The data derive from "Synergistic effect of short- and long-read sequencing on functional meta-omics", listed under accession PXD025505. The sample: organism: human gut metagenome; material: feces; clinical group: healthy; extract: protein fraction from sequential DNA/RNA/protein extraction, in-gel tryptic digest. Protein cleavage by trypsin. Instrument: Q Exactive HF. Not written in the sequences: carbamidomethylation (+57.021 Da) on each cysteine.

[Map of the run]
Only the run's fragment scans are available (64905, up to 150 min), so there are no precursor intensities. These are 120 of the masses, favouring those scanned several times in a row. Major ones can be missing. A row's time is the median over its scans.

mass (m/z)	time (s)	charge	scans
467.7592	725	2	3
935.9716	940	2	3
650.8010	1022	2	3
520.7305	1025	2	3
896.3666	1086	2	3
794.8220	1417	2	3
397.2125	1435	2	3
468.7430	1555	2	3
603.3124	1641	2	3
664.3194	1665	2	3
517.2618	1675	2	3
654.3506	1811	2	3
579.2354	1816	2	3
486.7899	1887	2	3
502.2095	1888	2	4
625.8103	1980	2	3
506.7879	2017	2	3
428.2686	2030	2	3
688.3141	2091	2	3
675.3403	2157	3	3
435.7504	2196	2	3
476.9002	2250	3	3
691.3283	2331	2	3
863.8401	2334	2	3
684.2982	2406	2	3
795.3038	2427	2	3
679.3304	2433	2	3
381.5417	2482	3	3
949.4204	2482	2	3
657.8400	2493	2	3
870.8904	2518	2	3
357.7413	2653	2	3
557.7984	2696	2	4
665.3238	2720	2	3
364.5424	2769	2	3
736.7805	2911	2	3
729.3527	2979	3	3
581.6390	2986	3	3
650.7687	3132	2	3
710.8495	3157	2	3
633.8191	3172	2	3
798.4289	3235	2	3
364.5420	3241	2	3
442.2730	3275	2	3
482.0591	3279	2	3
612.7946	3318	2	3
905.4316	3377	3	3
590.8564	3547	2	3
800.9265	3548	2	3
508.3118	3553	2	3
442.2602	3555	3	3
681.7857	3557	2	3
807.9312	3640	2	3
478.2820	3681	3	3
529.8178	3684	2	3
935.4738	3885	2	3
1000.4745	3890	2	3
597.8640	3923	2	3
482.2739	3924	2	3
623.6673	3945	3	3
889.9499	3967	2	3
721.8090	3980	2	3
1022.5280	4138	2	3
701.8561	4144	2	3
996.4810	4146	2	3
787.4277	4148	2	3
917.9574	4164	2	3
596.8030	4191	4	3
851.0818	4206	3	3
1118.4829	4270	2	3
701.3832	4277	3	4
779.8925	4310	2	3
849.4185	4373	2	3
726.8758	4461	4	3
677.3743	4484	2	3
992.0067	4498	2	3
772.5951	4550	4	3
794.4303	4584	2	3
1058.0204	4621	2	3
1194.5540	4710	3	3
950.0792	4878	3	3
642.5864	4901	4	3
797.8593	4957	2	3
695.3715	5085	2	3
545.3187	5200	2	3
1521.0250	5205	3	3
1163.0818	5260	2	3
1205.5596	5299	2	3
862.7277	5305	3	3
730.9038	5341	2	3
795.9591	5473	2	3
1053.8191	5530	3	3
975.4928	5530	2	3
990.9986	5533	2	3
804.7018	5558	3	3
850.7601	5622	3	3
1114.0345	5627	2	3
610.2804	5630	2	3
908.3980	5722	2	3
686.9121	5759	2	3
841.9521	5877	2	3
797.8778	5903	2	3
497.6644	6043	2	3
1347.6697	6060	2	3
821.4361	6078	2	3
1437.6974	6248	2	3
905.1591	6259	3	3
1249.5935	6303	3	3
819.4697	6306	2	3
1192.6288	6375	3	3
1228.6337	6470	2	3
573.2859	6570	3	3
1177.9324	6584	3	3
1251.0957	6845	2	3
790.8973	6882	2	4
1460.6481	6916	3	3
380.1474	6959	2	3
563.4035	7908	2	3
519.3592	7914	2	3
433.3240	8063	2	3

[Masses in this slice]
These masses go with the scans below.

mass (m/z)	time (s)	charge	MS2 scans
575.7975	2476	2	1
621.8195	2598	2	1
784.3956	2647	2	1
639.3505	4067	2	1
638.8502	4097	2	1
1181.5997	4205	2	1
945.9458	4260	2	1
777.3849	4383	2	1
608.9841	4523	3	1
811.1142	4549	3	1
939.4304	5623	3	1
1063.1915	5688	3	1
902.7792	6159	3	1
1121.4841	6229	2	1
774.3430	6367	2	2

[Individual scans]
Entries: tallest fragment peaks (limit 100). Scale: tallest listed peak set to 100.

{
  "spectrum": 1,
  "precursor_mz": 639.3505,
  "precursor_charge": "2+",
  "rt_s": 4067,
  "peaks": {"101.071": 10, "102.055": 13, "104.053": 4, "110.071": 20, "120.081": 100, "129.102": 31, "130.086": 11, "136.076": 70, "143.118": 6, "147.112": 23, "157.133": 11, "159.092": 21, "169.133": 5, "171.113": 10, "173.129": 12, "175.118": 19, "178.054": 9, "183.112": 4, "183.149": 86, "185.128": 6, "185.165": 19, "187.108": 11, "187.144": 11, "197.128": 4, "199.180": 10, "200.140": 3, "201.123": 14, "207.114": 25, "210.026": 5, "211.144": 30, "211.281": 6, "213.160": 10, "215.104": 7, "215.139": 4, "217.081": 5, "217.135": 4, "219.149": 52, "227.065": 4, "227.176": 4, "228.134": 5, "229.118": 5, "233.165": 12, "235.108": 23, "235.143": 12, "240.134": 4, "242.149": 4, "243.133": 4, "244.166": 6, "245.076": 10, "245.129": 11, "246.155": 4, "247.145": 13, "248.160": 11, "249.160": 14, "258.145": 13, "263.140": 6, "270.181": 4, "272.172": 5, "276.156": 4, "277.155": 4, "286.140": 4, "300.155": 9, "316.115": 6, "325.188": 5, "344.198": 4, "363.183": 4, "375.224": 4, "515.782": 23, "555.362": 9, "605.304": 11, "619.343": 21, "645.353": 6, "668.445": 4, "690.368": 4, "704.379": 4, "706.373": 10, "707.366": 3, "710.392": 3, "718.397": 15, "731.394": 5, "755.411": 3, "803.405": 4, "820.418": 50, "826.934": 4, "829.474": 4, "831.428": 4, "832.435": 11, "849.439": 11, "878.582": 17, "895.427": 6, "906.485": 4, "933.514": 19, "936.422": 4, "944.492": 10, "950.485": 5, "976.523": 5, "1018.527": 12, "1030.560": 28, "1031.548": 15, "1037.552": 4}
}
Peak labels: y1 at 147.11, y2 at 276.16, y3 at 375.22, y5 at 619.34, y6 at 706.37, y7 at 820.42, y8 at 933.51, y9 at 1030.56, y9 2+ at 515.78, b2 at 247.15, b3 at 344.20, b7 at 755.41, y1-H2O at 129.10, y1-NH3 at 130.09, y2-H2O at 258.15, y7-NH3 at 803.41, a2 at 219.15, internal-PIN at 325.19, immonium E at 102.06, immonium F at 120.08
Match: VFPINSPFVEK with an M+1 precursor
How sure: very strong, 99%
Could also be: none in contention

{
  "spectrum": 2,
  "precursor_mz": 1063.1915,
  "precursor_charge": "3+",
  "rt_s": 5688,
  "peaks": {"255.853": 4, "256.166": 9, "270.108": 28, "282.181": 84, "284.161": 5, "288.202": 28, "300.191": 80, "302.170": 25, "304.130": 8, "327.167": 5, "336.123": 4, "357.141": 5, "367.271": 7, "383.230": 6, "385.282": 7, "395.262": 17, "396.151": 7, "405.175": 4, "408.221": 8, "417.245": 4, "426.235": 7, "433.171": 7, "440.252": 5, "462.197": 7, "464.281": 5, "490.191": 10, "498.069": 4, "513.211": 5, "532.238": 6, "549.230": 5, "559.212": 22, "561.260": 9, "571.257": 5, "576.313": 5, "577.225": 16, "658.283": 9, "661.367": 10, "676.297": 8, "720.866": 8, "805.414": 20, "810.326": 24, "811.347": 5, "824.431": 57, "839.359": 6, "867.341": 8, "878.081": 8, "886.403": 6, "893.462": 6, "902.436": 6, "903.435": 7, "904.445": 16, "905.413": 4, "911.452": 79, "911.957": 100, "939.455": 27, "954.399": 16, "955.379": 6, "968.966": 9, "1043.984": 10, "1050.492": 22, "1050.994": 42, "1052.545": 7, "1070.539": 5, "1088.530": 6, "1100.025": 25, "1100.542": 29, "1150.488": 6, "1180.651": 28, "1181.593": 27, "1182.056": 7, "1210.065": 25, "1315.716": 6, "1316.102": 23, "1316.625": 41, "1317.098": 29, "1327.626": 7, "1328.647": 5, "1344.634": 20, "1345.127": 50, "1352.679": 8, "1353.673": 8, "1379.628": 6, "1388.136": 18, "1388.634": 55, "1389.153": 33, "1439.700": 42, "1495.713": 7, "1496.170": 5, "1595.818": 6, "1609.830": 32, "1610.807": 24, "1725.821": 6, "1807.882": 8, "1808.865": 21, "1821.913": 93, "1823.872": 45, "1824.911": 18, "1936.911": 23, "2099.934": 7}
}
Peak labels: y2 at 288.20, y3 at 417.25, y5 at 661.37, y6 at 824.43, y7 at 939.46, y8 at 1052.55, y9 at 1180.65, y11 at 1352.68, y12 at 1439.70, y14 at 1595.82, y16 at 1807.88, y16 2+ at 904.45, y19 2+ at 1100.03, y21 2+ at 1210.07, y23 2+ at 1316.10, y24 2+ at 1344.63, y25 2+ at 1388.14, b3 at 300.19, y25-NH3 2+ at 1379.63, b3-H2O at 282.18, b4-H2O at 395.26, internal-GPD at 270.11, internal-TIS-H2O at 284.16, internal-TIS at 302.17, internal-SGPD at 357.14, internal-PDGY at 433.17, y24 2+ M+1 at 1345.13, y11 M+1 at 1353.67, y25 2+ M+1 at 1388.63
Match: VVTISGPDGYIYDPDGVSGDKIDYMLELR
How sure: very strong, 99%
Could also be: none in contention

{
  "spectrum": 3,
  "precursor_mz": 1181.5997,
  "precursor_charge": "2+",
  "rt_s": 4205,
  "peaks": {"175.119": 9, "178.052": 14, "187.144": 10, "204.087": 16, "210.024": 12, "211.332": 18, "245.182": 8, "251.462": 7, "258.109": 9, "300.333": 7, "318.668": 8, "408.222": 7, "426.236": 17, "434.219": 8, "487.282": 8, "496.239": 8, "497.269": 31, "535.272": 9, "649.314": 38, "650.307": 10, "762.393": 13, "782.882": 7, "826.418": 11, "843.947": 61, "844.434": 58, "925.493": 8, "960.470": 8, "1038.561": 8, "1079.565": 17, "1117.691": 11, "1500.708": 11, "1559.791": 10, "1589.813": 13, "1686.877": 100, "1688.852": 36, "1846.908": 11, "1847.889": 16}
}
Peak labels: y4 at 434.22, y5 at 535.27, y7 at 649.31, y8 at 762.39, y11 at 1079.57, y15 at 1589.81, y16 at 1686.88, y16 2+ at 843.95, y17 at 1846.91, b14 at 1500.71, y9-NH3 at 844.43, b5-H2O at 426.24, b6-H2O at 497.27, a2 at 187.14
Match: TLGTAACPPYHIAFVIGGTSAEK with an M+1 precursor
How sure: strong, 90%
Could also be: none in contention

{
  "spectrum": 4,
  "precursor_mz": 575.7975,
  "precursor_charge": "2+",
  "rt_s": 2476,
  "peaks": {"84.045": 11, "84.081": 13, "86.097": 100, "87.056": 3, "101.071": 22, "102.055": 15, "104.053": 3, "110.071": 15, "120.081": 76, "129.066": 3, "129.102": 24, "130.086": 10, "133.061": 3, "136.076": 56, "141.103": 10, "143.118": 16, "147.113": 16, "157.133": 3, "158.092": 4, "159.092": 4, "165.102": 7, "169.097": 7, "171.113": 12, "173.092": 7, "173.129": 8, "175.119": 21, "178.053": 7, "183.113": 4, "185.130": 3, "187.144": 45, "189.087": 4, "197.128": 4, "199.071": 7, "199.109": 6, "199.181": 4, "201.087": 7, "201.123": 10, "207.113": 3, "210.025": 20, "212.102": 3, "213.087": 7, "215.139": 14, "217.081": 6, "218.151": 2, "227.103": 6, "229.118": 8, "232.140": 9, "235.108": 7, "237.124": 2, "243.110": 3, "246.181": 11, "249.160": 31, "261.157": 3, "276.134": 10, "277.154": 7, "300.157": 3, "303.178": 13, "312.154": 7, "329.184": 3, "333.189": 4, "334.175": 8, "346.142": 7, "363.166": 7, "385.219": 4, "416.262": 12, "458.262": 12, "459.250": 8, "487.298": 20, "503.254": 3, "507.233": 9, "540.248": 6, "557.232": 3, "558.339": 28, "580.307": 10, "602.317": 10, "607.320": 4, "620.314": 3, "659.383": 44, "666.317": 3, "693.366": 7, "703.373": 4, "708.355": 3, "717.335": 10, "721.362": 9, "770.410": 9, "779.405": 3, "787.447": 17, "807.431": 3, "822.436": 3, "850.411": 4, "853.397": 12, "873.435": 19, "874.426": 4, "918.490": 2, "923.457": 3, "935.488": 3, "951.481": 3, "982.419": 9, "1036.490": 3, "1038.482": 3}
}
Peak labels: y1 at 175.12, y2 at 232.14, y3 at 303.18, y4 at 416.26, y5 at 487.30, y6 at 558.34, y7 at 659.38, y8 at 787.45, b2 at 217.08, y1-NH3 at 158.09, y8-NH3 at 770.41, y8-H2O 2+ at 385.22, y9-NH3 2+ at 459.25, b2-H2O at 199.07, b3-H2O at 346.14, a1 at 102.06, a2 at 189.09, internal-SFQ at 363.17, immonium E-H2O at 84.05, immonium L/I at 86.10, immonium Q at 101.07, immonium F at 120.08
Match: ESFQTAALAGR
How sure: very strong, 99%
Could also be: none in contention

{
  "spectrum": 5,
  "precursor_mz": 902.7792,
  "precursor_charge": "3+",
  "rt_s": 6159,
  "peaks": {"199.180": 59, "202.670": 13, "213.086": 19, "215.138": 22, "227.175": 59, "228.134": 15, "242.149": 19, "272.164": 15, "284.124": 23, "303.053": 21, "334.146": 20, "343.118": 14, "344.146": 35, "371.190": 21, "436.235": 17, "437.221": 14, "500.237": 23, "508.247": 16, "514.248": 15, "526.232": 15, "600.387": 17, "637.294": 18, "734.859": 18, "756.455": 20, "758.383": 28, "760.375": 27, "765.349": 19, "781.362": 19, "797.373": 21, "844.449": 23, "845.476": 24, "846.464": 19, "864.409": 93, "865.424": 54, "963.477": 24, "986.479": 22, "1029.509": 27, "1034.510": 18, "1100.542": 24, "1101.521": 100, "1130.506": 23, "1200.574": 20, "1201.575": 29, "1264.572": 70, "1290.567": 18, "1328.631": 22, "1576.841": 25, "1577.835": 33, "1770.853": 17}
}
Peak labels: y3 at 437.22, y4 at 508.25, y5 at 637.29, y6 at 765.35, y7 at 864.41, y8 at 963.48, y9 at 1034.51, y11 at 1264.57, b7 at 758.38, b8 2+ at 436.24, b9 at 986.48, b10 at 1101.52, b11 at 1200.57, b12 at 1328.63, b5-H2O at 526.23, b11 M+1 at 1201.58
Match: HTTFGTILDDVQIDDAVVQEAFDR with an M+1 precursor
How sure: very strong, 99%
Could also be: none in contention

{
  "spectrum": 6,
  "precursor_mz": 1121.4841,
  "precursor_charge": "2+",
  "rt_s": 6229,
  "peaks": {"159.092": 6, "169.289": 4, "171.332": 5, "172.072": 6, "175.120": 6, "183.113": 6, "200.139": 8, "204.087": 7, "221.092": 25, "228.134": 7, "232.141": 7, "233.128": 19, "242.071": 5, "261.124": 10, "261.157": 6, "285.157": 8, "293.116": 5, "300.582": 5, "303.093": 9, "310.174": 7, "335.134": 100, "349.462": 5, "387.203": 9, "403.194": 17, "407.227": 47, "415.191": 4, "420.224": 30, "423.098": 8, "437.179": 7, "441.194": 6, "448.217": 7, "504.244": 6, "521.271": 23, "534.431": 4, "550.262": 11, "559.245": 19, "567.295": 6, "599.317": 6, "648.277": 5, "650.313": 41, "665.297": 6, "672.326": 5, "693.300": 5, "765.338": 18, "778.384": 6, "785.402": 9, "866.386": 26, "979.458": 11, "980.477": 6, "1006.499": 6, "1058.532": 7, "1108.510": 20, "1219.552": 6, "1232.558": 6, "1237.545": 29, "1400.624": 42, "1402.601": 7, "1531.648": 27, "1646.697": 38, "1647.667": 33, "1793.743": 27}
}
Peak labels: y2 at 310.17, y3 at 407.23, y4 at 521.27, y5 at 650.31, y6 at 765.34, y7 at 866.39, y8 at 979.46, y9 at 1108.51, y10 at 1237.55, y11 at 1400.62, y12 at 1531.65, y13 at 1646.70, y14 at 1793.74, b2 at 221.09, b3 at 335.13, b4 at 448.22, y4-NH3 at 504.24, y10-H2O at 1219.55, b6-NH3 at 693.30, a4 at 420.22, internal-GN at 172.07, internal-NL-CO at 200.14, internal-NL at 228.13, internal-PY-CO at 233.13, internal-PY at 261.12, internal-LF at 261.16, internal-GNL at 285.16
Match: YGNLFDMYEEITDENPYK with an M+1 precursor
How sure: very strong, 99%
Could also be: none in contention

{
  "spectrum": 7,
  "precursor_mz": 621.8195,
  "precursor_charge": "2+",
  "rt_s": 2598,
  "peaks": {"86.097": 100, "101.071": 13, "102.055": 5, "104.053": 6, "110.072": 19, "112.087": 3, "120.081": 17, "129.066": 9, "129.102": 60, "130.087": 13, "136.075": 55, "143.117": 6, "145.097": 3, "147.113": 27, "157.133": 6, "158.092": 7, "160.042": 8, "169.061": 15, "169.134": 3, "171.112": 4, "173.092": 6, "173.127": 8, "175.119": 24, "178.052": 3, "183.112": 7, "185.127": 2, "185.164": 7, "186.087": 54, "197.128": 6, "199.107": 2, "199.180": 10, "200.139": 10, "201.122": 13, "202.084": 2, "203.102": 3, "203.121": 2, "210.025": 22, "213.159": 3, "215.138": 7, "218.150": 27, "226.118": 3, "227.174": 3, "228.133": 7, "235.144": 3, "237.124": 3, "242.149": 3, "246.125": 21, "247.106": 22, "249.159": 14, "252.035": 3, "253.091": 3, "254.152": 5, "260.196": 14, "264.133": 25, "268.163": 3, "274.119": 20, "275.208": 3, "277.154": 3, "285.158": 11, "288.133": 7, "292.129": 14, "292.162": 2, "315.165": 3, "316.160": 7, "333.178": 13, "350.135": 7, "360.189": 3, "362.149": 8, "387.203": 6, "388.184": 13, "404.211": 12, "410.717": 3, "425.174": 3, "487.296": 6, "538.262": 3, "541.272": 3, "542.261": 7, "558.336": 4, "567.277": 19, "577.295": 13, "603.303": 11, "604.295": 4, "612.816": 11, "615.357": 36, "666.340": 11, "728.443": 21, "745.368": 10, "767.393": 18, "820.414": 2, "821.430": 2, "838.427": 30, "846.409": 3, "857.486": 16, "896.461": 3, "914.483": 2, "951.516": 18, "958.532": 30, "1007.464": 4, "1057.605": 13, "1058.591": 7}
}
Peak labels: y1 at 147.11, y2 at 218.15, y3 at 333.18, y4 at 404.21, y5 at 567.28, y6 at 666.34, y7 at 767.39, y8 at 838.43, y9 at 951.52, b2 at 292.13, b5 at 577.30, y1-H2O at 129.10, y1-NH3 at 130.09, y2-H2O at 200.14, y2-NH3 at 201.12, y3-H2O at 315.17, y8-H2O at 820.41, y8-H2O 2+ at 410.72, b2-H2O at 274.12, b3-H2O at 387.20, b3-NH3 at 388.18, b7-H2O at 821.43, a1 at 101.07, a2 at 264.13, p-H2O 2+ at 612.82, internal-AT-CO at 145.10, internal-IA-CO at 157.13, internal-AT at 173.09, internal-IA at 185.13, internal-YI-CO at 249.16, internal-YI at 277.15, internal-YAD at 350.14, immonium L/I at 86.10, immonium Y at 136.08
Match: QYIATVYADAK
How sure: very strong, 99%
Could also be: none in contention

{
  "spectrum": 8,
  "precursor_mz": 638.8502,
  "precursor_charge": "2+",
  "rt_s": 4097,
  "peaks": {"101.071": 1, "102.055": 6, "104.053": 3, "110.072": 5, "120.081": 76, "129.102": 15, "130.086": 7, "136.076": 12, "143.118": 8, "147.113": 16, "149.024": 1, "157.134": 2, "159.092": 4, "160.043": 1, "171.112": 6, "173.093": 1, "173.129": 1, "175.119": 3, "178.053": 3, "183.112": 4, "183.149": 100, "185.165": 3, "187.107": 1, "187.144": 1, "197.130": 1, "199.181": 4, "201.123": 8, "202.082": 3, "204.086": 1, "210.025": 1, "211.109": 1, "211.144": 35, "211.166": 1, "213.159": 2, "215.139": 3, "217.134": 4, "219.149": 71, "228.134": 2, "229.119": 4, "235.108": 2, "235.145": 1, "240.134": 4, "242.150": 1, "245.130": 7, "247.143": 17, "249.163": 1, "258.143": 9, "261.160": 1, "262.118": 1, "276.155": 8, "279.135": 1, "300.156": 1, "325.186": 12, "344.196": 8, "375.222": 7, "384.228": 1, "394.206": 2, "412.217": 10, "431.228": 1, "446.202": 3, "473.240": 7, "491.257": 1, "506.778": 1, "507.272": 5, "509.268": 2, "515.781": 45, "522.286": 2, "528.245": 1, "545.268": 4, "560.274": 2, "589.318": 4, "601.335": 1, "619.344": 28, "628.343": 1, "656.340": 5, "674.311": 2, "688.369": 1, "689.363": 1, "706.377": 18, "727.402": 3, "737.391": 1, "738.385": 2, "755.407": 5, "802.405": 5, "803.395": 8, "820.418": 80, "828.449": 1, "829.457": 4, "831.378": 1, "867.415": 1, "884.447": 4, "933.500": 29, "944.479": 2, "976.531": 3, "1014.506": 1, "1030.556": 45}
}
Peak labels: y1 at 147.11, y2 at 276.16, y3 at 375.22, y4 at 522.29, y5 at 619.34, y6 at 706.38, y7 at 820.42, y8 at 933.50, y9 at 1030.56, y9 2+ at 515.78, y10 2+ at 589.32, b2 at 247.14, b3 at 344.20, b7 at 755.41, y1-H2O at 129.10, y1-NH3 at 130.09, y2-H2O at 258.14, y5-H2O at 601.34, y6-H2O at 688.37, y7-H2O at 802.41, y7-NH3 at 803.40, y9-H2O 2+ at 506.78, y9-NH3 2+ at 507.27, b7-H2O at 737.39, b7-NH3 at 738.39, a2 at 219.15, internal-PI-CO at 183.15, internal-VE-CO at 201.12, internal-NS at 202.08, internal-VE-H2O at 211.11, internal-PI at 211.14, internal-FP-CO at 217.13, internal-IN at 228.13, internal-VE at 229.12, internal-FP at 245.13, internal-PIN at 325.19, internal-PINS at 412.22, internal-SPFV at 431.23, internal-NSPF at 446.20, internal-PFVE at 473.24, internal-PINSP at 509.27, internal-PINSPF at 656.34, immonium E at 102.06, immonium F at 120.08
Match: VFPINSPFVEK
How sure: very strong, 99%
Could also be: none in contention

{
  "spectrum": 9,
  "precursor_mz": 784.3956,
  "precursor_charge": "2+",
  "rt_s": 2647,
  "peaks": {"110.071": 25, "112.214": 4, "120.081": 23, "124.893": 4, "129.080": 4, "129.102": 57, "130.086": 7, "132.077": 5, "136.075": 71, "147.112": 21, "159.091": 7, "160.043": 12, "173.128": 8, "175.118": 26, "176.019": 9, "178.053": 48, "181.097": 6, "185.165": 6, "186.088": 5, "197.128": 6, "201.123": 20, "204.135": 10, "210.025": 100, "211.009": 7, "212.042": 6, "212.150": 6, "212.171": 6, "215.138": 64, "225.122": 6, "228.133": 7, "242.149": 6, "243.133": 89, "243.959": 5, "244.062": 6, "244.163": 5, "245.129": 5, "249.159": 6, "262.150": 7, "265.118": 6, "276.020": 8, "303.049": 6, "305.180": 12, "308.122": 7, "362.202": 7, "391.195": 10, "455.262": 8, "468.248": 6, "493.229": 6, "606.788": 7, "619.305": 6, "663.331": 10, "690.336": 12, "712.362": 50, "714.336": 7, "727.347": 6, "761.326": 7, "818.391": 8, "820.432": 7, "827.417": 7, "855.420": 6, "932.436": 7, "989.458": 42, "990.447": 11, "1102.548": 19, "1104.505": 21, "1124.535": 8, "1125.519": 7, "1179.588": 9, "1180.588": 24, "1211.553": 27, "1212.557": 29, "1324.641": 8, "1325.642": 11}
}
Peak labels: no assignments
Match: unassigned

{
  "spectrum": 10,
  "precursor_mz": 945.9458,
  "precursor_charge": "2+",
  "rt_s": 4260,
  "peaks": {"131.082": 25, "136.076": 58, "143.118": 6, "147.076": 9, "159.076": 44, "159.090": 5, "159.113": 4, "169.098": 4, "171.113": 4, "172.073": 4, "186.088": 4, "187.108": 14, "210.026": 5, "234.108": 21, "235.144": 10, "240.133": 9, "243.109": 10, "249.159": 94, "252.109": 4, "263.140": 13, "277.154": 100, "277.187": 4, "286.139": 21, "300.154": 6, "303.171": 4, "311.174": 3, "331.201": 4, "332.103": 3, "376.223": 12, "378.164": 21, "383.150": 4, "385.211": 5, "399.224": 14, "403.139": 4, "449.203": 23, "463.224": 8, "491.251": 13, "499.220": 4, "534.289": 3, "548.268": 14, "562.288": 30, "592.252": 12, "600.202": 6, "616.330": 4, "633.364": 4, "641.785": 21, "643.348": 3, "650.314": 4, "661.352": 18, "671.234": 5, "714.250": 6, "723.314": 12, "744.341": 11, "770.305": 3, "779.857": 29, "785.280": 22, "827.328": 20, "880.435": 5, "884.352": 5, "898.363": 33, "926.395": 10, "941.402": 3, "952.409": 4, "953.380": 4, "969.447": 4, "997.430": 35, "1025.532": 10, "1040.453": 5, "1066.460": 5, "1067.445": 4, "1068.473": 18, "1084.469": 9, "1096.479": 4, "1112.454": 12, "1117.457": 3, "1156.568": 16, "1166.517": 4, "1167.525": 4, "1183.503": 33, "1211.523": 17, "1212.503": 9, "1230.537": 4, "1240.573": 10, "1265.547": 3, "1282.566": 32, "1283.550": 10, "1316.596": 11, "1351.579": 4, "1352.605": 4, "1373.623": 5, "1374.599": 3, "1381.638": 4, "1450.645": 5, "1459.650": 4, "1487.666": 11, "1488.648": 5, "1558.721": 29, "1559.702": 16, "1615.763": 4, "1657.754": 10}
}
Peak labels: y2 at 147.08, y3 at 234.11, y11 at 1117.46, y12 at 1230.54, b2 at 277.15, b3 at 376.22, b4 at 491.25, b5 at 562.29, b6 at 661.35, b9 at 1025.53, b10 at 1156.57, b11 at 1316.60, b12 at 1373.62, b13 at 1487.67, b13 2+ at 744.34, b14 at 1558.72, b14 2+ at 779.86, b15 at 1657.75, y12-H2O at 1212.50, b6-H2O at 643.35, a2 at 249.16, a5 at 534.29, internal-SA-CO at 131.08, internal-AV-CO at 143.12, internal-SA at 159.08, internal-VS-CO at 159.11, internal-VS-H2O at 169.10, internal-AV at 171.11, internal-GN at 172.07, internal-NA at 186.09, internal-VS at 187.11, internal-YV-CO at 235.14, internal-GNA at 243.11, internal-NH at 252.11, internal-YV at 263.14, internal-VDA at 286.14, internal-CGN at 332.10, internal-YVD at 378.16, internal-NHM at 383.15, internal-DAVI at 399.22, internal-CGNA at 403.14, internal-YVDA at 449.20, immonium Y at 136.08
Match: IYVDAVINHMCGNAVSAG
How sure: very strong, 99%
Could also be: none in contention

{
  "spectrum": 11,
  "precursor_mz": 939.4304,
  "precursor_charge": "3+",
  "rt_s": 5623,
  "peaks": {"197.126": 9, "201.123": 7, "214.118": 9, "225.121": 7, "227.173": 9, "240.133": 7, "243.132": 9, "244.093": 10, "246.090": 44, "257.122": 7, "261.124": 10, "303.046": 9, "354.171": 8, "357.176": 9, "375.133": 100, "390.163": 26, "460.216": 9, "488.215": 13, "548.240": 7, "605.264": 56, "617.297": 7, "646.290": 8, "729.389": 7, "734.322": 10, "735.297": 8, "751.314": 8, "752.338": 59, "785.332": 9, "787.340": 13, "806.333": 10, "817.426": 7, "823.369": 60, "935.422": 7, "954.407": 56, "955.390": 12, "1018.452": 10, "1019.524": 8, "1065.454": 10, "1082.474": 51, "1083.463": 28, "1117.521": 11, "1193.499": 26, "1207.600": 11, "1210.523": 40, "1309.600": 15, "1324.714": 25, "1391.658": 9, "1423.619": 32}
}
Peak labels: y5 at 548.24, y6 at 605.26, y7 at 752.34, y8 at 823.37, y9 at 954.41, y10 at 1082.47, y11 at 1210.52, y12 at 1309.60, y13 at 1423.62, b2 at 246.09, b3 at 375.13, b4 at 488.22, y7-H2O at 734.32, y7-NH3 at 735.30, y8-NH3 at 806.33, y10-NH3 at 1065.45, y11-NH3 at 1193.50, y12-H2O 2+ at 646.29, internal-VN at 214.12, internal-EI-H2O at 225.12, internal-EI at 243.13, internal-NE at 244.09, internal-QQ at 257.12, internal-PY at 261.12, internal-NEI at 357.18, internal-PYE at 390.16
Match: MNEIPYEWGTAVNVQQMAFGNSGDR with an M+2 precursor
How sure: very strong, 99%
Could also be: none in contention

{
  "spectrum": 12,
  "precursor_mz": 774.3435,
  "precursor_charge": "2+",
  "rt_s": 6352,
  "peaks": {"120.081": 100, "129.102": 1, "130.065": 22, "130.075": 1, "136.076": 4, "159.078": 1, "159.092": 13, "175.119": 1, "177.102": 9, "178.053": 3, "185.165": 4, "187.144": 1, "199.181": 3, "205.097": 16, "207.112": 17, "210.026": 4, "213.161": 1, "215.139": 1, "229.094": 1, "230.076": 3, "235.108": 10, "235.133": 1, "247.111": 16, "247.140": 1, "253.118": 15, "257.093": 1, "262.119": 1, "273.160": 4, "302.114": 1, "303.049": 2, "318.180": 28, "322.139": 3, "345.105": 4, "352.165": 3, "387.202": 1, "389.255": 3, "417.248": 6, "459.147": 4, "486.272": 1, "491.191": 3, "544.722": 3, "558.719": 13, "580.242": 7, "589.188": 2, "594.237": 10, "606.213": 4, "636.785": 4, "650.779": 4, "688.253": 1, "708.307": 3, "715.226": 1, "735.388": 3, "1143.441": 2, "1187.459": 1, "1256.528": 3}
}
Peak labels: y2 at 253.12, b2 at 205.10, b3 at 318.18, b4 at 417.25, y2-H2O at 235.11, y3-H2O at 322.14, a2 at 177.10, a4 at 389.26, internal-IV-CO at 185.17, internal-IV at 213.16, internal-NN at 229.09, internal-ND at 230.08, internal-FN at 262.12, internal-DW at 302.11, internal-NDD at 345.11, internal-NNDD at 459.15, internal-FNND at 491.19, immonium F at 120.08, immonium W at 159.09
Match: GFIVFNNDDWSFS
How sure: weak, 55%
Could also be: none in contention

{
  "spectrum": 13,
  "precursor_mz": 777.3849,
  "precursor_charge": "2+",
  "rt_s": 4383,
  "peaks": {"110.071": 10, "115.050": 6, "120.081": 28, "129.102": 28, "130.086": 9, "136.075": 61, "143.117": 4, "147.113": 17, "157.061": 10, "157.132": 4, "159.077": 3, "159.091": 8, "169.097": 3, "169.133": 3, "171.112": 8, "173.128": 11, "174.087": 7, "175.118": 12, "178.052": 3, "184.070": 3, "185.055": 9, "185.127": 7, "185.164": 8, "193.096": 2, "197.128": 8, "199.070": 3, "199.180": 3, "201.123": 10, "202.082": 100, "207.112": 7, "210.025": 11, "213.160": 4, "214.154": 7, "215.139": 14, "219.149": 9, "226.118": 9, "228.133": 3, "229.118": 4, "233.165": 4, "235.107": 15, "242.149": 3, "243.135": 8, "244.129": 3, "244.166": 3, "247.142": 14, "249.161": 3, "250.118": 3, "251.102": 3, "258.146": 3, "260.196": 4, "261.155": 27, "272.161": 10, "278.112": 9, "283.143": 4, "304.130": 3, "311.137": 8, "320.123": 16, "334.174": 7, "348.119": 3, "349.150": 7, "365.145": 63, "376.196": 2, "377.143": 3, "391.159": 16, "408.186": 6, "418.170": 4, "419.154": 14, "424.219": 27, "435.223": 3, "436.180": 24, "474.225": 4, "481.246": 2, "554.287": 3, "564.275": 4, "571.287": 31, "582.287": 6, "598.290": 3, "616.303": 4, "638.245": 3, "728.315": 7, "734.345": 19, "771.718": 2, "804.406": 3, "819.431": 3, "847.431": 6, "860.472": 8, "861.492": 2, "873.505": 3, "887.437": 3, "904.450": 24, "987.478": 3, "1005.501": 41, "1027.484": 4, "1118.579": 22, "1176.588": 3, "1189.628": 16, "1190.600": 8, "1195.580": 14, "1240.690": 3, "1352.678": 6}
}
Peak labels: y1 at 147.11, y2 at 261.16, y3 at 424.22, y4 at 571.29, y5 at 734.35, y6 at 847.43, y7 at 904.45, y8 at 1005.50, y9 at 1118.58, y10 at 1189.63, y11 at 1352.68, b2 at 202.08, b3 at 365.15, b4 at 436.18, y1-H2O at 129.10, y1-NH3 at 130.09, y2-NH3 at 244.13, y7-NH3 at 887.44, y8-H2O at 987.48, b2-H2O at 184.07, b2-NH3 at 185.06, b3-NH3 at 348.12, b4-H2O at 418.17, b4-NH3 at 419.15, a2 at 174.09, a4 at 408.19, internal-GL-CO at 143.12, internal-AI-CO at 157.13, internal-TG at 159.08, internal-GL at 171.11, internal-AI at 185.13, internal-IT-H2O at 197.13, internal-YA-CO at 207.11, internal-IT at 215.14, internal-YA at 235.11, internal-NY-CO at 250.12, internal-ITG at 272.16, internal-NY at 278.11, internal-YF-CO at 283.14, internal-YF at 311.14, internal-GLY at 334.17, internal-NYA at 349.15, internal-TGLY at 435.22, internal-GLYF at 481.25, immonium F at 120.08, immonium Y at 136.08
Match: SNYAITGLYFYNK
How sure: very strong, 99%
Could also be: none in contention

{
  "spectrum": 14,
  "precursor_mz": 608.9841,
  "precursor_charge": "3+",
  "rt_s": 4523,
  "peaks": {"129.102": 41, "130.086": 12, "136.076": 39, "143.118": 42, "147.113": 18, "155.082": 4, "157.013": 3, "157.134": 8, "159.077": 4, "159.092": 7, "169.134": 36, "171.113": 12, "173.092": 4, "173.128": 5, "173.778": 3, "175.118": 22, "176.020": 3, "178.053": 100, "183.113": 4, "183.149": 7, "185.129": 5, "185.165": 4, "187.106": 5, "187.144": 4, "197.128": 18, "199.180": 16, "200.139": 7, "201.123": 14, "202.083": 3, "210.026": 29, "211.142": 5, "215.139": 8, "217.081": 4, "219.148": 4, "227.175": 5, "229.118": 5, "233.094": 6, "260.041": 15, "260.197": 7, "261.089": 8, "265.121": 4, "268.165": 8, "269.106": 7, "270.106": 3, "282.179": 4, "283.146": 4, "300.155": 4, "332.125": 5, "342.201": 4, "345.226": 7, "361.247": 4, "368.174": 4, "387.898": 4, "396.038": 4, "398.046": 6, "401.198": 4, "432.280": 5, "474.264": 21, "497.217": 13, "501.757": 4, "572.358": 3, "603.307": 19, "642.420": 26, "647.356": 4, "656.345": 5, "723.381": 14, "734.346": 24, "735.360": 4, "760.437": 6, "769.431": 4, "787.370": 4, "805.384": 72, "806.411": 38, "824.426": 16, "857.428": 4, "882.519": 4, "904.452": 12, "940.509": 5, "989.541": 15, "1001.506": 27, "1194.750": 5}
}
Peak labels: y1 at 175.12, y3 at 345.23, y4 at 474.26, y5 at 603.31, y6 at 734.35, y7 at 805.38, y8 at 904.45, y9 at 1001.51, b2 at 269.11, b3 at 368.17, b4 at 497.22, b6 at 723.38, b7 at 824.43, y7-H2O at 787.37, y12-NH3 2+ at 656.35, b7-H2O at 806.41, internal-PVA at 268.17, internal-EGL at 300.16, internal-AME at 332.13, internal-VEL at 342.20
Match: MHVELLTPVAMEEGLR
How sure: very strong, 99%
Could also be: none in contention

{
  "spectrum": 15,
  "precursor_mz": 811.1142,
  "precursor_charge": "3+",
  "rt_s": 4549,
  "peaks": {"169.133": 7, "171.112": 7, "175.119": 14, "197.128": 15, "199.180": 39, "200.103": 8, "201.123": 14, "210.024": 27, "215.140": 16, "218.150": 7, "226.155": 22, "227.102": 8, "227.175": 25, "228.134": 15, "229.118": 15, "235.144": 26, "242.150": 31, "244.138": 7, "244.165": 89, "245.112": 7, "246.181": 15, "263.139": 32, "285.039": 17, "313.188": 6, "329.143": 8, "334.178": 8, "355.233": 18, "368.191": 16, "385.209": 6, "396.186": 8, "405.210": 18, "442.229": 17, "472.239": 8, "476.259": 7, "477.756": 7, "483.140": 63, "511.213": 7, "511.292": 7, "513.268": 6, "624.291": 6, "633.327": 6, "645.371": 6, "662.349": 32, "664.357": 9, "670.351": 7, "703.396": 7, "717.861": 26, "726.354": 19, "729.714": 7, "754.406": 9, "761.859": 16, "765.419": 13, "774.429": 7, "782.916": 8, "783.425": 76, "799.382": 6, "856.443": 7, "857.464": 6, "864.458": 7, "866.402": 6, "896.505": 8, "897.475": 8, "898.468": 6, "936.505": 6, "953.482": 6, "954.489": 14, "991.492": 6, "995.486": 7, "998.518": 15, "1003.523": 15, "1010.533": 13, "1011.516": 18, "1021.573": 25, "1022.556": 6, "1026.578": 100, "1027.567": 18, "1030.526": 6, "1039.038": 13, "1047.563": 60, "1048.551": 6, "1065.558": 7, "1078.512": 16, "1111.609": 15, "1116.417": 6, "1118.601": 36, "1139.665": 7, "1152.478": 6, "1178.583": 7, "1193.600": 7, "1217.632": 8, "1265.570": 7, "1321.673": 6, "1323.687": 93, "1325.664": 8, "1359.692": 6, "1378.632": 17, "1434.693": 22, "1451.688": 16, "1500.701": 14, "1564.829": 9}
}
Peak labels: y2 at 246.18, y7 at 703.40, y8 at 774.43, y10 at 998.52, y11 at 1111.61, y13 at 1323.69, y13 2+ at 662.35, y15 at 1564.83, y15 2+ at 782.92, y20 2+ at 1003.52, y21 2+ at 1039.04, b2 at 227.18, b3 at 355.23, b8 at 754.41, y14-NH3 2+ at 717.86, y21-NH3 2+ at 1030.53, b17-NH3 2+ at 856.44, a2 at 199.18, internal-GGL at 228.13, internal-LQA at 313.19, internal-GGVD at 329.14, internal-GVDI at 385.21
Match: LLQAGGVDIIQPDLSHAGGLTEVK
How sure: strong, 90%
Could also be: none in contention

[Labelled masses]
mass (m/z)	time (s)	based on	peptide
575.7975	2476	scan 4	ESFQTAALAGR
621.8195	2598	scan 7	QYIATVYADAK
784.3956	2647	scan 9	unknown
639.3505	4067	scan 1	VFPINSPFVEK with an M+1 precursor
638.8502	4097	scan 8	VFPINSPFVEK
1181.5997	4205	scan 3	TLGTAACPPYHIAFVIGGTSAEK with an M+1 precursor
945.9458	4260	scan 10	IYVDAVINHMCGNAVSAG
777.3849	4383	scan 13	SNYAITGLYFYNK
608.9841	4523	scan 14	MHVELLTPVAMEEGLR
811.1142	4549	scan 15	LLQAGGVDIIQPDLSHAGGLTEVK
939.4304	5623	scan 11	MNEIPYEWGTAVNVQQMAFGNSGDR with an M+2 precursor
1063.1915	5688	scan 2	VVTISGPDGYIYDPDGVSGDKIDYMLELR
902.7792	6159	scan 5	HTTFGTILDDVQIDDAVVQEAFDR with an M+1 precursor
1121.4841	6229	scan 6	YGNLFDMYEEITDENPYK with an M+1 precursor
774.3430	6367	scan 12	GFIVFNNDDWSFS (uncertain)